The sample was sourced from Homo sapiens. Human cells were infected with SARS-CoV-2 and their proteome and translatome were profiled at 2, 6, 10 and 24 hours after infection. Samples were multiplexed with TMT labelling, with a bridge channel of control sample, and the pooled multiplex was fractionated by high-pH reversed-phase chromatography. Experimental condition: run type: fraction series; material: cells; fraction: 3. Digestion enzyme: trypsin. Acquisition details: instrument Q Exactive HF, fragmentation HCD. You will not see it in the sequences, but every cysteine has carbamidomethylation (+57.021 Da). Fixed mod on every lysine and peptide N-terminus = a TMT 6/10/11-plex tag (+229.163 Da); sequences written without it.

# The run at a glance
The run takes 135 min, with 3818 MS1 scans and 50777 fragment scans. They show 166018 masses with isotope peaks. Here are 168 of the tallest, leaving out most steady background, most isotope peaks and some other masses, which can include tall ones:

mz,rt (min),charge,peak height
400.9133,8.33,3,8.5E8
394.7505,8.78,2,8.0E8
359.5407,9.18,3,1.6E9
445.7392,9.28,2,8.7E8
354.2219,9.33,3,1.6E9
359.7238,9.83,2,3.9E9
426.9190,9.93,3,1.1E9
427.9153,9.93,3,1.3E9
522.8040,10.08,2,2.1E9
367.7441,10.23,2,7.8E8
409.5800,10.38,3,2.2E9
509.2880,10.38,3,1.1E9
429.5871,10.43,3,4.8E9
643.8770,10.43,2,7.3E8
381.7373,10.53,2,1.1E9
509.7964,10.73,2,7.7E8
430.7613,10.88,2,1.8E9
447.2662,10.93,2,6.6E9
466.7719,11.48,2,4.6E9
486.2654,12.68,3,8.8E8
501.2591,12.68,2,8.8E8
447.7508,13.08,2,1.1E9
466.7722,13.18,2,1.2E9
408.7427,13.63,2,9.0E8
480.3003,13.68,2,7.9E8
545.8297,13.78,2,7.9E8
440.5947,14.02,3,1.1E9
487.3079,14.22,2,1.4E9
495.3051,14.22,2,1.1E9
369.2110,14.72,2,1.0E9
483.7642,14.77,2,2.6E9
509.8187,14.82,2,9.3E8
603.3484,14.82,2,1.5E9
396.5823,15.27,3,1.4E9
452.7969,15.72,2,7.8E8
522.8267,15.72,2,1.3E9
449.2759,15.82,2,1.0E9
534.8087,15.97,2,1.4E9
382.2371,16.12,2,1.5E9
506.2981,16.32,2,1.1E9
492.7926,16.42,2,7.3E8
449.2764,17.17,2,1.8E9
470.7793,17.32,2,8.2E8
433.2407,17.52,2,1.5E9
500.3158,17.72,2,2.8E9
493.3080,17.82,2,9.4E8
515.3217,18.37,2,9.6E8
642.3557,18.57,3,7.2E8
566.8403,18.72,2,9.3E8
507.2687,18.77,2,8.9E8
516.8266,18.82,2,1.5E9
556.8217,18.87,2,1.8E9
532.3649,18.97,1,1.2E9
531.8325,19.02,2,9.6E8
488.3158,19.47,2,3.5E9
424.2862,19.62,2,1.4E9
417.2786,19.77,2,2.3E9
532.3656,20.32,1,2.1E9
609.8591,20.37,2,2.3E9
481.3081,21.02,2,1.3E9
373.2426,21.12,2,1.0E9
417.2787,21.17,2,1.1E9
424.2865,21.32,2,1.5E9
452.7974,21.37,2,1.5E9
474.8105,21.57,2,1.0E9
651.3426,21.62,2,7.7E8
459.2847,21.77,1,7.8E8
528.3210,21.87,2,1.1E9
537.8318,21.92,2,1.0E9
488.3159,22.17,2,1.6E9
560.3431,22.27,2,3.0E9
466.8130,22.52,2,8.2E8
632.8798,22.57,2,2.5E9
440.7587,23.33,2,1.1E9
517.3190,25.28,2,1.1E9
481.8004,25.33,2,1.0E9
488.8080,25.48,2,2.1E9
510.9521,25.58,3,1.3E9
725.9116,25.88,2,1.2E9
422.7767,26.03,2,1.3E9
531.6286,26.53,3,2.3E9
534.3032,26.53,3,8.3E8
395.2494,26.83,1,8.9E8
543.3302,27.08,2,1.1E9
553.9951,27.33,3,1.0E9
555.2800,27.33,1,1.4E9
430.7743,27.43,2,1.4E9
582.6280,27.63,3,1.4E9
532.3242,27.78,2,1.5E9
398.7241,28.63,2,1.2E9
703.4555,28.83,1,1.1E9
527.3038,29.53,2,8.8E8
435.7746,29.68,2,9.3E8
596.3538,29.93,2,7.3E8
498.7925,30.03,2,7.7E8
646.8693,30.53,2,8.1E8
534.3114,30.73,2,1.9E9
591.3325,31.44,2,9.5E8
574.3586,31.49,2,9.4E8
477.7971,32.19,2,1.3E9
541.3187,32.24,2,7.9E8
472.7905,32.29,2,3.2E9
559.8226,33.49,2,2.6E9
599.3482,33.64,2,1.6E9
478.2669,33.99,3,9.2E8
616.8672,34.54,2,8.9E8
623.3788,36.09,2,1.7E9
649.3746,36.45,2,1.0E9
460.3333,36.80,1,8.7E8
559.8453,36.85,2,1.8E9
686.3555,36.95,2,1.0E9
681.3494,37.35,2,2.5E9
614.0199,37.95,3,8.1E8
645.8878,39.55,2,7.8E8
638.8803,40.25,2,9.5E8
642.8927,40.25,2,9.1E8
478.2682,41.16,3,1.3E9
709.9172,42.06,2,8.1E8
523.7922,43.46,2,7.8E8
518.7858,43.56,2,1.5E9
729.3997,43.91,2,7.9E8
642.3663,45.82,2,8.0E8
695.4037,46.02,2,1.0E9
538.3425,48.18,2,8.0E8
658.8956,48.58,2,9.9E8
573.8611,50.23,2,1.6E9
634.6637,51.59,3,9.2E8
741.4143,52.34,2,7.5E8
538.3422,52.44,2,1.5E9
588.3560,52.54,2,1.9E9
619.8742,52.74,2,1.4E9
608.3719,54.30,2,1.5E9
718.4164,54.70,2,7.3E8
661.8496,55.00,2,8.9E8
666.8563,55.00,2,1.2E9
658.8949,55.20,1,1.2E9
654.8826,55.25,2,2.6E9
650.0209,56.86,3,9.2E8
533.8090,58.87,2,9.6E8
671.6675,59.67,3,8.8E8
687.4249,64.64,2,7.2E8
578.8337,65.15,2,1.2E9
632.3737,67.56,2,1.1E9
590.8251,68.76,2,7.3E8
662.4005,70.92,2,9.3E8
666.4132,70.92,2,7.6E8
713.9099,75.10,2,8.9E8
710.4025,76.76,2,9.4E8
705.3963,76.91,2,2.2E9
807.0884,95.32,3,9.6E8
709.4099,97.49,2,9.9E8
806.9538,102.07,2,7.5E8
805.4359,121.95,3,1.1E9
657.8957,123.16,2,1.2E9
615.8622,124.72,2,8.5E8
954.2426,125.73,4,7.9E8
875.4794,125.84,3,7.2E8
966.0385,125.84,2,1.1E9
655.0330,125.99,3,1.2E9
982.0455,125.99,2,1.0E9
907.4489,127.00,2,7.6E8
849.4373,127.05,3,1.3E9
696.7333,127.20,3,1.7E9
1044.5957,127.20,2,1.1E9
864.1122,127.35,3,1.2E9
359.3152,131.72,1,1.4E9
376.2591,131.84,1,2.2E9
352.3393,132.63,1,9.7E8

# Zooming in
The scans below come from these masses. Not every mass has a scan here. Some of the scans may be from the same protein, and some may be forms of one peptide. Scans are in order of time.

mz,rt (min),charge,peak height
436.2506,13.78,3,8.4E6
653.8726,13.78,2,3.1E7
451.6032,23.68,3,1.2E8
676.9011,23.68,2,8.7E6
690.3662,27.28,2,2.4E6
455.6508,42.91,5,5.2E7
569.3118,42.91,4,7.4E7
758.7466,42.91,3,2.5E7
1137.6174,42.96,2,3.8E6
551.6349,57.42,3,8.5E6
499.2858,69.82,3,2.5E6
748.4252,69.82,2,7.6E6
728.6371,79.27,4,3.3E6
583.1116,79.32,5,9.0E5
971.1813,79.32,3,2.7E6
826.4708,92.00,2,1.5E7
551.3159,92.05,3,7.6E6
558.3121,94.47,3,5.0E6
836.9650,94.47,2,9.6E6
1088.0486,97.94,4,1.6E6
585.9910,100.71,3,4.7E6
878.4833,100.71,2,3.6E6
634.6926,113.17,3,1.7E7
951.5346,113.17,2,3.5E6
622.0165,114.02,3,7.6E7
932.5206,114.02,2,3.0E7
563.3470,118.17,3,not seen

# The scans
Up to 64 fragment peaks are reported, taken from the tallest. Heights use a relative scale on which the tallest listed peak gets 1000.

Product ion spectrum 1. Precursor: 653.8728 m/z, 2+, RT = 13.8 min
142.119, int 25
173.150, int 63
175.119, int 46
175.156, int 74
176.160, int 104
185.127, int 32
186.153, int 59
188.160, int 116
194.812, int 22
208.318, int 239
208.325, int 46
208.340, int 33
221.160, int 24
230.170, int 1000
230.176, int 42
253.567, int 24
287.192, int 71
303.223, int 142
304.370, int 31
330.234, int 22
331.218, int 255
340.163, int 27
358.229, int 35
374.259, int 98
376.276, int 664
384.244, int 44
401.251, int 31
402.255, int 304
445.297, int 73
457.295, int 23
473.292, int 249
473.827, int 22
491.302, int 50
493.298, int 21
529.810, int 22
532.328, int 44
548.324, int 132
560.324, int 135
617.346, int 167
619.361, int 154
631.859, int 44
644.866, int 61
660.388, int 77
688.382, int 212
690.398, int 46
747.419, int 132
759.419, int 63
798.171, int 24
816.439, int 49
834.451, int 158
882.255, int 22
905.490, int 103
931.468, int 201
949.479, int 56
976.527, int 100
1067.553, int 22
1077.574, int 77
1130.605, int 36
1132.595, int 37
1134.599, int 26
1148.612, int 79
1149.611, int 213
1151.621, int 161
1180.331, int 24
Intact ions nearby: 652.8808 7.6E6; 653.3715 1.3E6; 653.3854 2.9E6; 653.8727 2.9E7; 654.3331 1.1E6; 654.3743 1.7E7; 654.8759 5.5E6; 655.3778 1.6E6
Peak annotations: 376.276 (y1), 491.302 (y2), 548.324 (y3), 619.361 (y4), 690.398 (y5), 747.419 (y6), 834.451 (y7), 905.490 (y8), 976.527 (y9), 331.218 (b1), 402.255 (b2), 473.292 (b3), 560.324 (b4), 617.346 (b5), 688.382 (b6), 759.419 (b7), 816.439 (b8), 931.468 (b9), 384.244 (b2-H2O), 303.223 (a1), 374.259 (a2), 445.297 (a3), 532.328 (a4), 660.388 (a6), 644.866 (precursor-H2O^2), 230.170 (cleaved tag)
Potential peptides:
1. TAASGAAGDK, probability 0.99

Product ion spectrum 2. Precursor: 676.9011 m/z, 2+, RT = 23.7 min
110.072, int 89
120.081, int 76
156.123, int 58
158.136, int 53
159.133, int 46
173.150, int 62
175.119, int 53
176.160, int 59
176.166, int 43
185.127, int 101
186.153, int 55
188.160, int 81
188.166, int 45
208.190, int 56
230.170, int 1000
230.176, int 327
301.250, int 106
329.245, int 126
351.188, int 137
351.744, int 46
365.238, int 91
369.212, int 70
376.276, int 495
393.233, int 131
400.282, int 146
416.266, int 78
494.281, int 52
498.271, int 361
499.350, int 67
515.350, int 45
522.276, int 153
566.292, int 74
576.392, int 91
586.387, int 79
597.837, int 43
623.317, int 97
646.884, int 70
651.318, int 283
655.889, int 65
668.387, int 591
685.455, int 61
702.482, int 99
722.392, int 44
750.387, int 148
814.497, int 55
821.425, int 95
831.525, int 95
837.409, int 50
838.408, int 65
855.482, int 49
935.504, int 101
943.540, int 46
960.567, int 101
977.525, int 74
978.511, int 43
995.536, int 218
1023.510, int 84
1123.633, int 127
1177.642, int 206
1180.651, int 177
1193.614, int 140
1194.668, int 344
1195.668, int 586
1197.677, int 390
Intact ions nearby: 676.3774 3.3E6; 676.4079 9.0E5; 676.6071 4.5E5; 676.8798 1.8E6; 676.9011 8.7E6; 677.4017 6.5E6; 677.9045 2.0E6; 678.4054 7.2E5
Peak annotations: 376.276 (y1), 702.482 (y4), 351.744 (y4^2), 831.525 (y5), 416.266 (y5^2), 960.567 (y6), 393.233 (b1), 522.276 (b2), 651.318 (b3), 750.387 (b4), 821.425 (b5), 977.525 (b6), 515.350 (y2-NH3), 586.387 (y3-NH3), 685.455 (y4-NH3), 814.497 (y5-NH3), 943.540 (y6-NH3), 365.238 (a1), 494.281 (a2), 623.317 (a3), 722.392 (a4), 668.387 (precursor-NH3^2), 230.170 (cleaved tag)
Potential peptides:
1. YEEVARK, probability 0.99

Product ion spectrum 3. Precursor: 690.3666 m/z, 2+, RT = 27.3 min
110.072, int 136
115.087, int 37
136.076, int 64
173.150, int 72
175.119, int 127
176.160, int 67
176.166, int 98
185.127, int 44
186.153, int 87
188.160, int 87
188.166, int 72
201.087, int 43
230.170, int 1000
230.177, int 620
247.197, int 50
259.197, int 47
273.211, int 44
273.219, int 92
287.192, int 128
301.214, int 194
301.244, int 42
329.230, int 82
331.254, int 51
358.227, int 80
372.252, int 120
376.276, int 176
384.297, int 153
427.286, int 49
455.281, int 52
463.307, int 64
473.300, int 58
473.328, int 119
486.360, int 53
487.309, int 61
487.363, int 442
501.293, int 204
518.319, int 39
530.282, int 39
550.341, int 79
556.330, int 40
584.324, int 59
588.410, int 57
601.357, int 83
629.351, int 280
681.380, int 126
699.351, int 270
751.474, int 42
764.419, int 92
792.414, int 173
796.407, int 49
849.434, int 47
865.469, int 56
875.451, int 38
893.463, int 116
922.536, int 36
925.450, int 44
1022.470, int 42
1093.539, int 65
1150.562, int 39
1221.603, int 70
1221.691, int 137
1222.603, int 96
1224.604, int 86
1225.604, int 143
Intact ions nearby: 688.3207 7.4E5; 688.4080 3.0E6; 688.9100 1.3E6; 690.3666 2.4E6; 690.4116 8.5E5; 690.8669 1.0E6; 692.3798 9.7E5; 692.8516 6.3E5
Peak annotations: 376.276 (y1), 463.307 (y2), 550.341 (y3), 681.380 (y4), 796.407 (y5), 925.450 (y6), 1093.539 (y8), 287.192 (b1), 455.281 (b3), 584.324 (b4), 699.351 (b5), 259.197 (a1), 427.286 (a3), 556.330 (a4), 230.170 (cleaved tag)
Potential peptides:
1. GPAEDMSSK, probability 0.99

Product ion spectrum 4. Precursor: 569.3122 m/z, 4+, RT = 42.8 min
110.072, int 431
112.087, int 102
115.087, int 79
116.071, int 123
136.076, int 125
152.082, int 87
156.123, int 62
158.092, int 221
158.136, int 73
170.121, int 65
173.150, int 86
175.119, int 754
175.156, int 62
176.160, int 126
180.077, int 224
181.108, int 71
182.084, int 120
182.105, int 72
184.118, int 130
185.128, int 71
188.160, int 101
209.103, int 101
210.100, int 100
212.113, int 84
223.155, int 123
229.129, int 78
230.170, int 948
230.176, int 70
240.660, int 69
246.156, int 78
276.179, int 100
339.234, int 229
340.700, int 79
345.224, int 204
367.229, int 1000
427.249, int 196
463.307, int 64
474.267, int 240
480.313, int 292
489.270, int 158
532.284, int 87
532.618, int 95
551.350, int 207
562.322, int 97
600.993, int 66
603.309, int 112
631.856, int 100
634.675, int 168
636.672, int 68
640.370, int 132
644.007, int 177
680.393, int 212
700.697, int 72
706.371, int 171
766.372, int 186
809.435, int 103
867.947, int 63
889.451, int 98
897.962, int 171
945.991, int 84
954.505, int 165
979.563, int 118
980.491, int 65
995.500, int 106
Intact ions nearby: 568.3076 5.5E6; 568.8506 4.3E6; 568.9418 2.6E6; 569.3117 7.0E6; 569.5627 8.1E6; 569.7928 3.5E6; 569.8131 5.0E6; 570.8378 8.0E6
Peak annotations: 175.119 (y1), 246.156 (y2), 345.224 (y3), 474.267 (y4), 603.309 (y5), 766.372 (y6), 562.322 (y7^2), 640.370 (y8^2), 427.249 (y8^3), 489.270 (y10^3), 532.284 (y11^3), 897.962 (y13^2), 954.505 (y14^2), 636.672 (y14^3), 367.229 (b1), 184.118 (b1^2), 480.313 (b2), 240.660 (b2^2), 551.350 (b3), 276.179 (b3^2), 680.393 (b4), 340.700 (b4^2), 809.435 (b5), 995.500 (b7), 600.993 (b11^3), 644.007 (b12^3), 158.092 (y1-NH3), 229.129 (y2-NH3), 631.856 (y8-NH3^2), 889.451 (y13-NH3^2), 945.991 (y14-NH3^2), 339.234 (a1), 185.128 (int(IA)), 110.072 (immonium H), 112.087 (immonium R-NH3), 136.076 (immonium Y), 230.170 (cleaved tag), 532.618 (y11^3 iso1)
Potential peptides:
1. HIAEEADRKYEEVAR, probability 0.99

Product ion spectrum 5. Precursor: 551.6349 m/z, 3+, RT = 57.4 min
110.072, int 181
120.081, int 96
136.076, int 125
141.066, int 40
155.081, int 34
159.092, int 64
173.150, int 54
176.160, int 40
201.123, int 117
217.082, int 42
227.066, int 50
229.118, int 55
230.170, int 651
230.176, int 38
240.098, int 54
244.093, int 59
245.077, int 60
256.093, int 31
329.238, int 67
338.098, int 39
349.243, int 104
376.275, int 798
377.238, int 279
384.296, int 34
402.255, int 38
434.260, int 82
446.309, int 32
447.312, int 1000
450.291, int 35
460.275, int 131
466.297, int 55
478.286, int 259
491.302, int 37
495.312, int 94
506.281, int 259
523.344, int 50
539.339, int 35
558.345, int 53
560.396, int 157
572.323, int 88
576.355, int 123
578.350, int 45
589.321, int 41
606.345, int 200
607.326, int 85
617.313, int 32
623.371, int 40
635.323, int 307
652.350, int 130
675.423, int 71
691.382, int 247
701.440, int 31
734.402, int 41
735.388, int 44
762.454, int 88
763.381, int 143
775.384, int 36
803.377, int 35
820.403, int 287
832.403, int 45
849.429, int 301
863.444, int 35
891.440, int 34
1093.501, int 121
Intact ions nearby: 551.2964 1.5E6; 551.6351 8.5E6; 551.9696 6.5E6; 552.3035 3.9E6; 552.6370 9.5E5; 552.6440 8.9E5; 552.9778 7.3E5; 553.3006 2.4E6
Peak annotations: 376.275 (y1), 447.312 (y2), 560.396 (y3), 675.423 (y4), 762.454 (y5), 377.238 (b1), 506.281 (b2), 635.323 (b3), 763.381 (b4), 820.403 (b5), 891.440 (b6), 1093.501 (b8), 617.313 (b3-H2O), 803.377 (b5-NH3), 349.243 (a1), 478.286 (a2), 607.326 (a3), 735.388 (a4), 863.444 (a6), 201.123 (int(DL-CO)), 229.118 (int(DL)), 120.081 (immonium F), 230.170 (cleaved tag)
Potential peptides:
1. FEEQGASDLAK, probability 0.99

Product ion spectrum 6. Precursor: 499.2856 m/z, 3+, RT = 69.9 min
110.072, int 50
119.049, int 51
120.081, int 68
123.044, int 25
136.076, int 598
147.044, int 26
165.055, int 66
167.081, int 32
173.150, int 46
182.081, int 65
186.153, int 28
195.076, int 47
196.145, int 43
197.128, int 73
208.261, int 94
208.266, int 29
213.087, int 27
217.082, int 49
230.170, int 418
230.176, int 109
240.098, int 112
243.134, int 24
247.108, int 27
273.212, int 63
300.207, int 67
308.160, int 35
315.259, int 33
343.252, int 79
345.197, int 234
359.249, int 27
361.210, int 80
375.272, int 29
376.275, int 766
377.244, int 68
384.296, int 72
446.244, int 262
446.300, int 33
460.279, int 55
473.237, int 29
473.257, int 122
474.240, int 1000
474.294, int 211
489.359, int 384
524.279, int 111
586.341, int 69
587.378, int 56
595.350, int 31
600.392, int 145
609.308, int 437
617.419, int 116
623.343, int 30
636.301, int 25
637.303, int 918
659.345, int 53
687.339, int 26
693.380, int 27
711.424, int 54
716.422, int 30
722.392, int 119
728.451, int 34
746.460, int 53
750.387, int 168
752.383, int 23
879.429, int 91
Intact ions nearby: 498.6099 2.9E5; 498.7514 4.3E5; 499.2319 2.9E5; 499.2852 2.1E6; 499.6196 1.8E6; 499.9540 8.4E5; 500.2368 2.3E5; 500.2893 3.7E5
Peak annotations: 376.275 (y1), 489.359 (y2), 617.419 (y3), 746.460 (y4), 345.197 (b1), 474.240 (b2), 637.303 (b3), 750.387 (b4), 879.429 (b5), 359.249 (y1-NH3), 600.392 (y3-NH3), 728.451 (y4-H2O), 446.244 (a2), 609.308 (a3), 722.392 (a4), 243.134 (int(IE)), 136.076 (immonium Y), 230.170 (cleaved tag)
Potential peptides:
1. DEYIEQLK, probability 0.99

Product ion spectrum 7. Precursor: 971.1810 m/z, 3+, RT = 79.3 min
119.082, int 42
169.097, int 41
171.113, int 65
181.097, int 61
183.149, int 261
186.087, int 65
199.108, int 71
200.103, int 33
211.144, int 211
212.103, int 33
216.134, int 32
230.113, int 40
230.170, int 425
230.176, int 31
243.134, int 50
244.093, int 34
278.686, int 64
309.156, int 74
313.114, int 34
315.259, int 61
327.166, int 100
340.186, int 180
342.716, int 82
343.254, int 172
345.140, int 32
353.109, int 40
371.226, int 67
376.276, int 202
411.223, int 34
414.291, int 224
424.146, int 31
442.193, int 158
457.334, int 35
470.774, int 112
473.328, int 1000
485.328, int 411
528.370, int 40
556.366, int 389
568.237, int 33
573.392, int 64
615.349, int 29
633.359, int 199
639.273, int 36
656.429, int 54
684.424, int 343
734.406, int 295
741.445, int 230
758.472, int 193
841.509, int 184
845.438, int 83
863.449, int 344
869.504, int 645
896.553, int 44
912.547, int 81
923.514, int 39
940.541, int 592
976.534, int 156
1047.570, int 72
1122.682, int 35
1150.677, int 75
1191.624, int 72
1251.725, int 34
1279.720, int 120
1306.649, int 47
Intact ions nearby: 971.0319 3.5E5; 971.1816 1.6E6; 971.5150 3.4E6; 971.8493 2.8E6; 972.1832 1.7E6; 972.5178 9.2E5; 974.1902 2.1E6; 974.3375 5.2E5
Peak annotations: 376.276 (y1), 473.328 (y2), 633.359 (y3), 734.406 (y4), 863.449 (y5), 976.534 (y6), 1047.570 (y7), 1191.624 (y9), 1306.649 (y10), 343.254 (b1), 414.291 (b2), 485.328 (b3), 556.366 (b4), 684.424 (b5), 741.445 (b6), 869.504 (b7), 940.541 (b8), 1150.677 (b10), 1279.720 (b11), 615.349 (y3-H2O), 845.438 (y5-H2O), 923.514 (b8-NH3), 315.259 (a1), 457.334 (a3), 528.370 (a4), 656.429 (a5), 841.509 (a7), 912.547 (a8), 1122.682 (a10), 1251.725 (a11), 169.097 (int(AP)), 171.113 (int(PT-CO)), 181.097 (int(PT-H2O)), 183.149 (int(PL-CO)), 186.087 (int(QG)), 199.108 (int(PT)), 200.103 (int(AQ)), 211.144 (int(PL)), 212.103 (int(TQ-H2O)), 230.113 (int(TQ)), 243.134 (int(LE)), 244.093 (int(QD)), 309.156 (int(PTQ-H2O)), 327.166 (int(PTQ)), 340.186 (int(PLE)), 345.140 (int(TQD)), 411.223 (int(APLE)), 442.193 (int(PTQD)), 230.170 (cleaved tag)
Potential peptides:
1. LAAAQGQAPLEPTQDGSAIETCPK, probability 0.99

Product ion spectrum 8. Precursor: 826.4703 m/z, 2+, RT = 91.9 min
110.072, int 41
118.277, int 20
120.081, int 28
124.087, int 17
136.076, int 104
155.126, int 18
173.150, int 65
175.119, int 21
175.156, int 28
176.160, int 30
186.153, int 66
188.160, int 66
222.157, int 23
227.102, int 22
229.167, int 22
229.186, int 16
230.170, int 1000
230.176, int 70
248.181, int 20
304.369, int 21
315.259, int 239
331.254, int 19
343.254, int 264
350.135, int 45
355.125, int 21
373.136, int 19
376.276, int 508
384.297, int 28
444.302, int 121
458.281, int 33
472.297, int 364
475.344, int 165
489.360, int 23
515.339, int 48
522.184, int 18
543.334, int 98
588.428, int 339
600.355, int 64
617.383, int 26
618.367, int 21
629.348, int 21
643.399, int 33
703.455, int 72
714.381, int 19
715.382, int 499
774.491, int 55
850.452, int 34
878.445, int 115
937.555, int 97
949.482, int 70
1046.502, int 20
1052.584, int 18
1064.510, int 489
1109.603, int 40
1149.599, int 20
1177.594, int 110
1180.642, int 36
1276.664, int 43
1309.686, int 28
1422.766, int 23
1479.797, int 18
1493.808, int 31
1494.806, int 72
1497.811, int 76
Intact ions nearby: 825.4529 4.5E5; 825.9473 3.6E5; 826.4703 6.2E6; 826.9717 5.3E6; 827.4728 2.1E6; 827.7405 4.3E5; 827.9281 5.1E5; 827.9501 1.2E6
Peak annotations: 376.276 (y1), 475.344 (y2), 588.428 (y3), 703.455 (y4), 774.491 (y5), 937.555 (y6), 1052.584 (y7), 1109.603 (y8), 1180.642 (y9), 1309.686 (y10), 343.254 (b1), 472.297 (b2), 543.334 (b3), 600.355 (b4), 715.382 (b5), 878.445 (b6), 949.482 (b7), 1064.510 (b8), 1177.594 (b9), 1276.664 (b10), 1046.502 (b8-H2O), 315.259 (a1), 444.302 (a2), 515.339 (a3), 850.452 (a6), 1149.599 (a9), 350.135 (int(DYA)), 373.136 (int(EAGD)), 136.076 (immonium Y), 230.170 (cleaved tag)
Potential peptides:
1. LEAGDYADLVK, probability 0.99

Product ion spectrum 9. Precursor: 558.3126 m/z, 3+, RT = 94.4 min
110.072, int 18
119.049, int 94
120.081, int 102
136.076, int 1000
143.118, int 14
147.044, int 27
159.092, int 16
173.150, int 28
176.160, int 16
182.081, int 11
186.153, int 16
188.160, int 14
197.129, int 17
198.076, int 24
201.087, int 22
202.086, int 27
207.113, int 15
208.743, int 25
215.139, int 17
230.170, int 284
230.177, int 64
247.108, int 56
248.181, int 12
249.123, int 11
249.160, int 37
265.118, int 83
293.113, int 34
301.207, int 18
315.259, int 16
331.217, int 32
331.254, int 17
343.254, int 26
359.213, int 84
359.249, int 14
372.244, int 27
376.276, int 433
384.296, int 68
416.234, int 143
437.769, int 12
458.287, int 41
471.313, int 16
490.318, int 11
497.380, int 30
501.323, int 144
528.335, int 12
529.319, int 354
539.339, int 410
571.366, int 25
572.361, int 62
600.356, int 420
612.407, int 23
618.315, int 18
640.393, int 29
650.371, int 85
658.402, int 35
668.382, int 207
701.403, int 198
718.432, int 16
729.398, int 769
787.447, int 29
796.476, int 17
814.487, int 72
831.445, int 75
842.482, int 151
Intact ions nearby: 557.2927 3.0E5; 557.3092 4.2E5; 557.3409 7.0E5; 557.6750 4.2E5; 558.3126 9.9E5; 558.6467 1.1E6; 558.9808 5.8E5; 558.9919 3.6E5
Peak annotations: 376.276 (y1), 539.339 (y2), 668.382 (y3), 831.445 (y4), 359.213 (b1), 416.234 (b2), 529.319 (b3), 600.356 (b4), 729.398 (b5), 842.482 (b6), 359.249 (y1-NH3), 650.371 (y3-H2O), 331.217 (a1), 501.323 (a3), 572.361 (a4), 701.403 (a5), 814.487 (a6), 201.087 (int(AE)), 265.118 (int(YE-CO)), 293.113 (int(YE)), 136.076 (immonium Y), 230.170 (cleaved tag)
Potential peptides:
1. EGLAELYEYK, probability 0.99

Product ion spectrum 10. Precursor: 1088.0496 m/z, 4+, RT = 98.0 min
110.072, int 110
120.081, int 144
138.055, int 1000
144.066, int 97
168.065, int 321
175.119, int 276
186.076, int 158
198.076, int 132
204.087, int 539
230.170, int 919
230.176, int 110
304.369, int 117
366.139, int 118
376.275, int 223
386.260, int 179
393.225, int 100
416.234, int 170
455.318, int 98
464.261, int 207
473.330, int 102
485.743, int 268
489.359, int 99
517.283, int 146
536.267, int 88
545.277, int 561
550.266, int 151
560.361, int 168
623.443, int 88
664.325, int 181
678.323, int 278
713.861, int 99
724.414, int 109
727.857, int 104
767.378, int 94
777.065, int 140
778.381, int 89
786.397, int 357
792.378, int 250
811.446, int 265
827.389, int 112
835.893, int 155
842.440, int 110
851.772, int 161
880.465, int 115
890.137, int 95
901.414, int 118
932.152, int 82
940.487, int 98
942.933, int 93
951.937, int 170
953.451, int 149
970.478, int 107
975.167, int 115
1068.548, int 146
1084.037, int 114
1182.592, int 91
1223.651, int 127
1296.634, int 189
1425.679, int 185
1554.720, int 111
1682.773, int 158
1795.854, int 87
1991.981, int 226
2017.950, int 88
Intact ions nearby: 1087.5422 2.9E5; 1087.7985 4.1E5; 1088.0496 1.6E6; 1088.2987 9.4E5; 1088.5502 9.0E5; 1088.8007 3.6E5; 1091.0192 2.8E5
Peak annotations: 175.119 (y1), 393.225 (y3), 464.261 (y4), 724.414 (y6), 811.446 (y7), 940.487 (y8), 1068.548 (y9), 1182.592 (y10), 1296.634 (y11), 1425.679 (y12), 1554.720 (y13), 1682.773 (y14), 1795.854 (y15), 1991.981 (y17), 1223.651 (y19^2), 416.234 (b2), 545.277 (b3), 970.478 (b7), 485.743 (b7^2), 550.266 (b8^2), 678.323 (b10^2), 727.857 (b11^2), 792.378 (b12^2), 835.893 (b13^2), 901.414 (b14^2), 951.937 (b15^2), 786.397 (b17^3), 851.772 (b19^3), 932.152 (b21^3), 975.167 (b22^3), 953.451 (b7-NH3), 942.933 (b15-H2O^2), 517.283 (a3), 455.318 (int(PK)), 120.081 (immonium F), 230.170 (cleaved tag)
Potential peptides:
1. GEEPRGDEQQVESMTPKPVLQEENNQESFIAFAR picked at isotope +1, probability 0.99

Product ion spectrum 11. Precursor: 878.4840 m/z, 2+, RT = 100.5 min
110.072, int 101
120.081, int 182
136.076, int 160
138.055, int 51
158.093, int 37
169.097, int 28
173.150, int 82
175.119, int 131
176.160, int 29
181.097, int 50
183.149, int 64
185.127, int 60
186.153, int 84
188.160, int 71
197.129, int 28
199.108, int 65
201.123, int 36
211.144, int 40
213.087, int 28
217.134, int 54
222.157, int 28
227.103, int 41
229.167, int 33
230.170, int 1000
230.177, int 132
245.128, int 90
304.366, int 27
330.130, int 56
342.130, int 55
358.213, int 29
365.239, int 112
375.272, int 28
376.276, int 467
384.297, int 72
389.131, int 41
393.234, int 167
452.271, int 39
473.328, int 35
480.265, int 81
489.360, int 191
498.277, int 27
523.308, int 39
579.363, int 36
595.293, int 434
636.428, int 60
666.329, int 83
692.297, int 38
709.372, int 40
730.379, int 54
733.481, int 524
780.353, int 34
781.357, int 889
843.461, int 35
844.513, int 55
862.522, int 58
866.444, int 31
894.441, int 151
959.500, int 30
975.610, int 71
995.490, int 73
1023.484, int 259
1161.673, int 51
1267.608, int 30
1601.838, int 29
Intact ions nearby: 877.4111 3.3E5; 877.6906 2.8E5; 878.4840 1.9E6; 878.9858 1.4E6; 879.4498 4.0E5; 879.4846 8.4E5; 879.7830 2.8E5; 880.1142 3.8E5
Peak annotations: 376.276 (y1), 489.360 (y2), 636.428 (y3), 733.481 (y4), 862.522 (y5), 975.610 (y6), 1161.673 (y8), 393.234 (b1), 480.265 (b2), 595.293 (b3), 666.329 (b4), 781.357 (b5), 894.441 (b6), 1023.484 (b7), 1267.608 (b9), 844.513 (y5-H2O), 365.239 (a1), 452.271 (a2), 866.444 (a6), 995.490 (a7), 199.108 (int(EP-CO)), 217.134 (int(PF-CO)), 227.103 (int(EP)), 245.128 (int(PF)), 358.213 (int(PFL)), 389.131 (int(SDAD)), 120.081 (immonium F), 136.076 (immonium Y), 230.170 (cleaved tag)
Potential peptides:
1. YSDADIEPFLK, probability 0.99

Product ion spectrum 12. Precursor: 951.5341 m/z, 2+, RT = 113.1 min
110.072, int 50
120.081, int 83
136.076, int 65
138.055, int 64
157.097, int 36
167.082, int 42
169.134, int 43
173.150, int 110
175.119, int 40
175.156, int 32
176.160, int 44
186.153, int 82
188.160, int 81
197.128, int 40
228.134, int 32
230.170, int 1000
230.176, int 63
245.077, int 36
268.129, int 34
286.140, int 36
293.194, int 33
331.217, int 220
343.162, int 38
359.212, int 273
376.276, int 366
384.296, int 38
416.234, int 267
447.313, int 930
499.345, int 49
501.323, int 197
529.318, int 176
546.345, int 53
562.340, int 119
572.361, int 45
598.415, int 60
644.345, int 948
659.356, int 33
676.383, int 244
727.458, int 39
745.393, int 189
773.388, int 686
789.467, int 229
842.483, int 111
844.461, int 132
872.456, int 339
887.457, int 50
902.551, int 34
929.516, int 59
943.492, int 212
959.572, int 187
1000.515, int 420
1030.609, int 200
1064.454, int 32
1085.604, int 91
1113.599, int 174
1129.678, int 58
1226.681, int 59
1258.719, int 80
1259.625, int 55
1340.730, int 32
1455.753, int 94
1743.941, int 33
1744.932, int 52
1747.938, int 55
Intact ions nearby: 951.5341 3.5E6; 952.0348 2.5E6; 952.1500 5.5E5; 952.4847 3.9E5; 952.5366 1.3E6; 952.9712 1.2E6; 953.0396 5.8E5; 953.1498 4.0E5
Peak annotations: 376.276 (y1), 447.313 (y2), 562.340 (y3), 676.383 (y4), 789.467 (y5), 902.551 (y6), 959.572 (y7), 1030.609 (y8), 1129.678 (y9), 1258.719 (y10), 359.212 (b1), 416.234 (b2), 529.318 (b3), 644.345 (b4), 773.388 (b5), 872.456 (b6), 943.492 (b7), 1000.515 (b8), 1113.599 (b9), 1226.681 (b10), 1340.730 (b11), 1455.753 (b12), 659.356 (y4-NH3), 331.217 (a1), 501.323 (a3), 745.393 (a5), 844.461 (a6), 1085.604 (a9), 228.134 (int(IN)), 245.077 (int(DE)), 286.140 (int(GLD)), 343.162 (int(IND)), 230.170 (cleaved tag)
Potential peptides:
1. EGLDEVAGIINDAK, probability 0.99

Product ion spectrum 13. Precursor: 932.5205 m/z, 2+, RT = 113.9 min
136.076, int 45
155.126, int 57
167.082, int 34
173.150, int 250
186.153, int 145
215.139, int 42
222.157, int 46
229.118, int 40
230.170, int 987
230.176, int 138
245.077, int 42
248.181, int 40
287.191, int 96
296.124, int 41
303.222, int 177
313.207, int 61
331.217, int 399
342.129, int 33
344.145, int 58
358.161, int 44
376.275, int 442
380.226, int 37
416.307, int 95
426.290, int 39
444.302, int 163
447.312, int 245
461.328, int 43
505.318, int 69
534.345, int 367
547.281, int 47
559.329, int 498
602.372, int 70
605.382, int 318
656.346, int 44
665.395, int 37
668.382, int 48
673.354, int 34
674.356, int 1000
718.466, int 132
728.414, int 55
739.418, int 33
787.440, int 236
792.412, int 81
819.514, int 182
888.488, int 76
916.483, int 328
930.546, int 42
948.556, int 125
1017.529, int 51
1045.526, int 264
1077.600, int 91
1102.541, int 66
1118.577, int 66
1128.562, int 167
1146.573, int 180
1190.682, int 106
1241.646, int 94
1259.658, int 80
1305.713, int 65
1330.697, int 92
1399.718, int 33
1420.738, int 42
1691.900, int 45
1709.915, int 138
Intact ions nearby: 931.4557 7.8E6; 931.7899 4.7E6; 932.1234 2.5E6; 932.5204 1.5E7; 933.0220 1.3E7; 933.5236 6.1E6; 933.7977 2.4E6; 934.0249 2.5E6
Peak annotations: 376.275 (y1), 447.312 (y2), 534.345 (y3), 605.382 (y4), 718.466 (y5), 819.514 (y6), 948.556 (y7), 1077.600 (y8), 1190.682 (y9), 1305.713 (y10), 1420.738 (y11), 331.217 (b1), 444.302 (b2), 559.329 (b3), 674.356 (b4), 787.440 (b5), 916.483 (b6), 1045.526 (b7), 1146.573 (b8), 1259.658 (b9), 1330.697 (b10), 930.546 (y7-H2O), 426.290 (b2-H2O), 656.346 (b4-H2O), 1128.562 (b8-H2O), 1241.646 (b9-H2O), 1399.718 (b11-H2O), 303.222 (a1), 416.307 (a2), 888.488 (a6), 1017.529 (a7), 1118.577 (a8), 215.139 (int(TL)), 229.118 (int(ID)), 344.145 (int(IDD)), 358.161 (int(DLE)), 230.170 (cleaved tag)
Potential peptides:
1. TIDDLEETLASAK, probability 0.99

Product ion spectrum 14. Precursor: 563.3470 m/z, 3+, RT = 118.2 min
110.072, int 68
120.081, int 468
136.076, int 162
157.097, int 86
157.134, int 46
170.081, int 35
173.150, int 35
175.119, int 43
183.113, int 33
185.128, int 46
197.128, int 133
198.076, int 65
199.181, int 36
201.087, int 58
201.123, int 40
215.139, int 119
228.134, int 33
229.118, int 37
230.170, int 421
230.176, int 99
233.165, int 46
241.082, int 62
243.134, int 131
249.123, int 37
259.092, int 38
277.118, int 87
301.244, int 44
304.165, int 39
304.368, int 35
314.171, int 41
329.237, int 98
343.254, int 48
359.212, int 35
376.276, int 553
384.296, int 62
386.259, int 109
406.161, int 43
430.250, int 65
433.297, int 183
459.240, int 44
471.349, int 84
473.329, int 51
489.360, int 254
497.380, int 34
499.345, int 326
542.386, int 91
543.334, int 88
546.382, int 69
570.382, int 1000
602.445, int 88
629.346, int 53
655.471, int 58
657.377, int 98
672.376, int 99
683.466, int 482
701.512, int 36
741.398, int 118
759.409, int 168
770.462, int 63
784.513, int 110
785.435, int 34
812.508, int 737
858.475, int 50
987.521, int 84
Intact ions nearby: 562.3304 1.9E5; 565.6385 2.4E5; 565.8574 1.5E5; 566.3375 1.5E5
Peak annotations: 376.276 (y1), 489.360 (y2), 602.445 (y3), 701.512 (y4), 359.212 (b1), 430.250 (b2), 543.334 (b3), 672.376 (b4), 759.409 (b5), 858.475 (b6), 987.521 (b7), 471.349 (y2-H2O), 741.398 (b5-H2O), 314.171 (int(ALE)), 230.170 (cleaved tag)
Potential peptides:
1. EALESVEVLIK, probability 0.99

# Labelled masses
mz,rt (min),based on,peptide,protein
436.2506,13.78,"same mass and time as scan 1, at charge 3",TAASGAAGDK,CKAP5
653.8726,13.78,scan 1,TAASGAAGDK,CKAP5
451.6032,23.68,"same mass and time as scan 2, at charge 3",YEEVARK,TPM4 (or a close relative)
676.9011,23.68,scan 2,YEEVARK,TPM4 (or a close relative)
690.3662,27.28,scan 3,GPAEDMSSK,CKAP5
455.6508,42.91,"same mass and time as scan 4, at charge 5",HIAEEADRKYEEVAR,TPM4 (or a close relative)
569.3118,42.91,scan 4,HIAEEADRKYEEVAR,TPM4 (or a close relative)
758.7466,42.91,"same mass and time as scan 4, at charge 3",HIAEEADRKYEEVAR,TPM4 (or a close relative)
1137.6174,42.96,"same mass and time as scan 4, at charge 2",HIAEEADRKYEEVAR,TPM4 (or a close relative)
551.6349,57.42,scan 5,FEEQGASDLAK,EFL1
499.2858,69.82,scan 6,DEYIEQLK,CKAP5
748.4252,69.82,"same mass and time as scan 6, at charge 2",DEYIEQLK,CKAP5
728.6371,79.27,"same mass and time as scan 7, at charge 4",LAAAQGQAPLEPTQDGSAIETCPK,EFL1
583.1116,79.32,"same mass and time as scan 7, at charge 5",LAAAQGQAPLEPTQDGSAIETCPK,EFL1
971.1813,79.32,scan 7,LAAAQGQAPLEPTQDGSAIETCPK,EFL1
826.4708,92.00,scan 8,LEAGDYADLVK,CKAP5
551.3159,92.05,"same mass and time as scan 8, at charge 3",LEAGDYADLVK,CKAP5
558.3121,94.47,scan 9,EGLAELYEYK,CKAP5
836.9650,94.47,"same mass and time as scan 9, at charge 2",EGLAELYEYK,CKAP5
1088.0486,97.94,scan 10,GEEPRGDEQQVESMTPKPVLQEENNQESFIAFAR picked at isotope +1,EFL1
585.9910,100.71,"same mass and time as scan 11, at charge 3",YSDADIEPFLK,CKAP5
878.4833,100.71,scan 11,YSDADIEPFLK,CKAP5
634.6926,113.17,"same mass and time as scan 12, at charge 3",EGLDEVAGIINDAK,CKAP5
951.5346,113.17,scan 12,EGLDEVAGIINDAK,CKAP5
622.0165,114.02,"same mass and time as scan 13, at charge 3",TIDDLEETLASAK,a variant or close relative of TPM4
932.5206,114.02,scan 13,TIDDLEETLASAK,a variant or close relative of TPM4
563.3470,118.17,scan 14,EALESVEVLIK,CKAP5

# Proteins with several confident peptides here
- Scans 1, 3, 6, 8, 9, 11, 12 and 14: 8 peptides of Cytoskeleton-associated protein 5 (CKAP5, Q14008). These scans cover residues 298-308, 312-322, 521-530, 879-892, 1190-1197, 1455-1463, 1848-1857 and 1860-1870 of its 2032 residues.
- Scans 2, 4 and 13: 3 peptides of Tropomyosin alpha-4 chain (TPM4, P67936) or of its close relatives.
- Scans 5, 7 and 10: 3 peptides of Elongation factor-like GTPase 1 (EFL1, Q7Z2Z2). These scans cover residues 453-510 and 902-912 of its 1120 residues.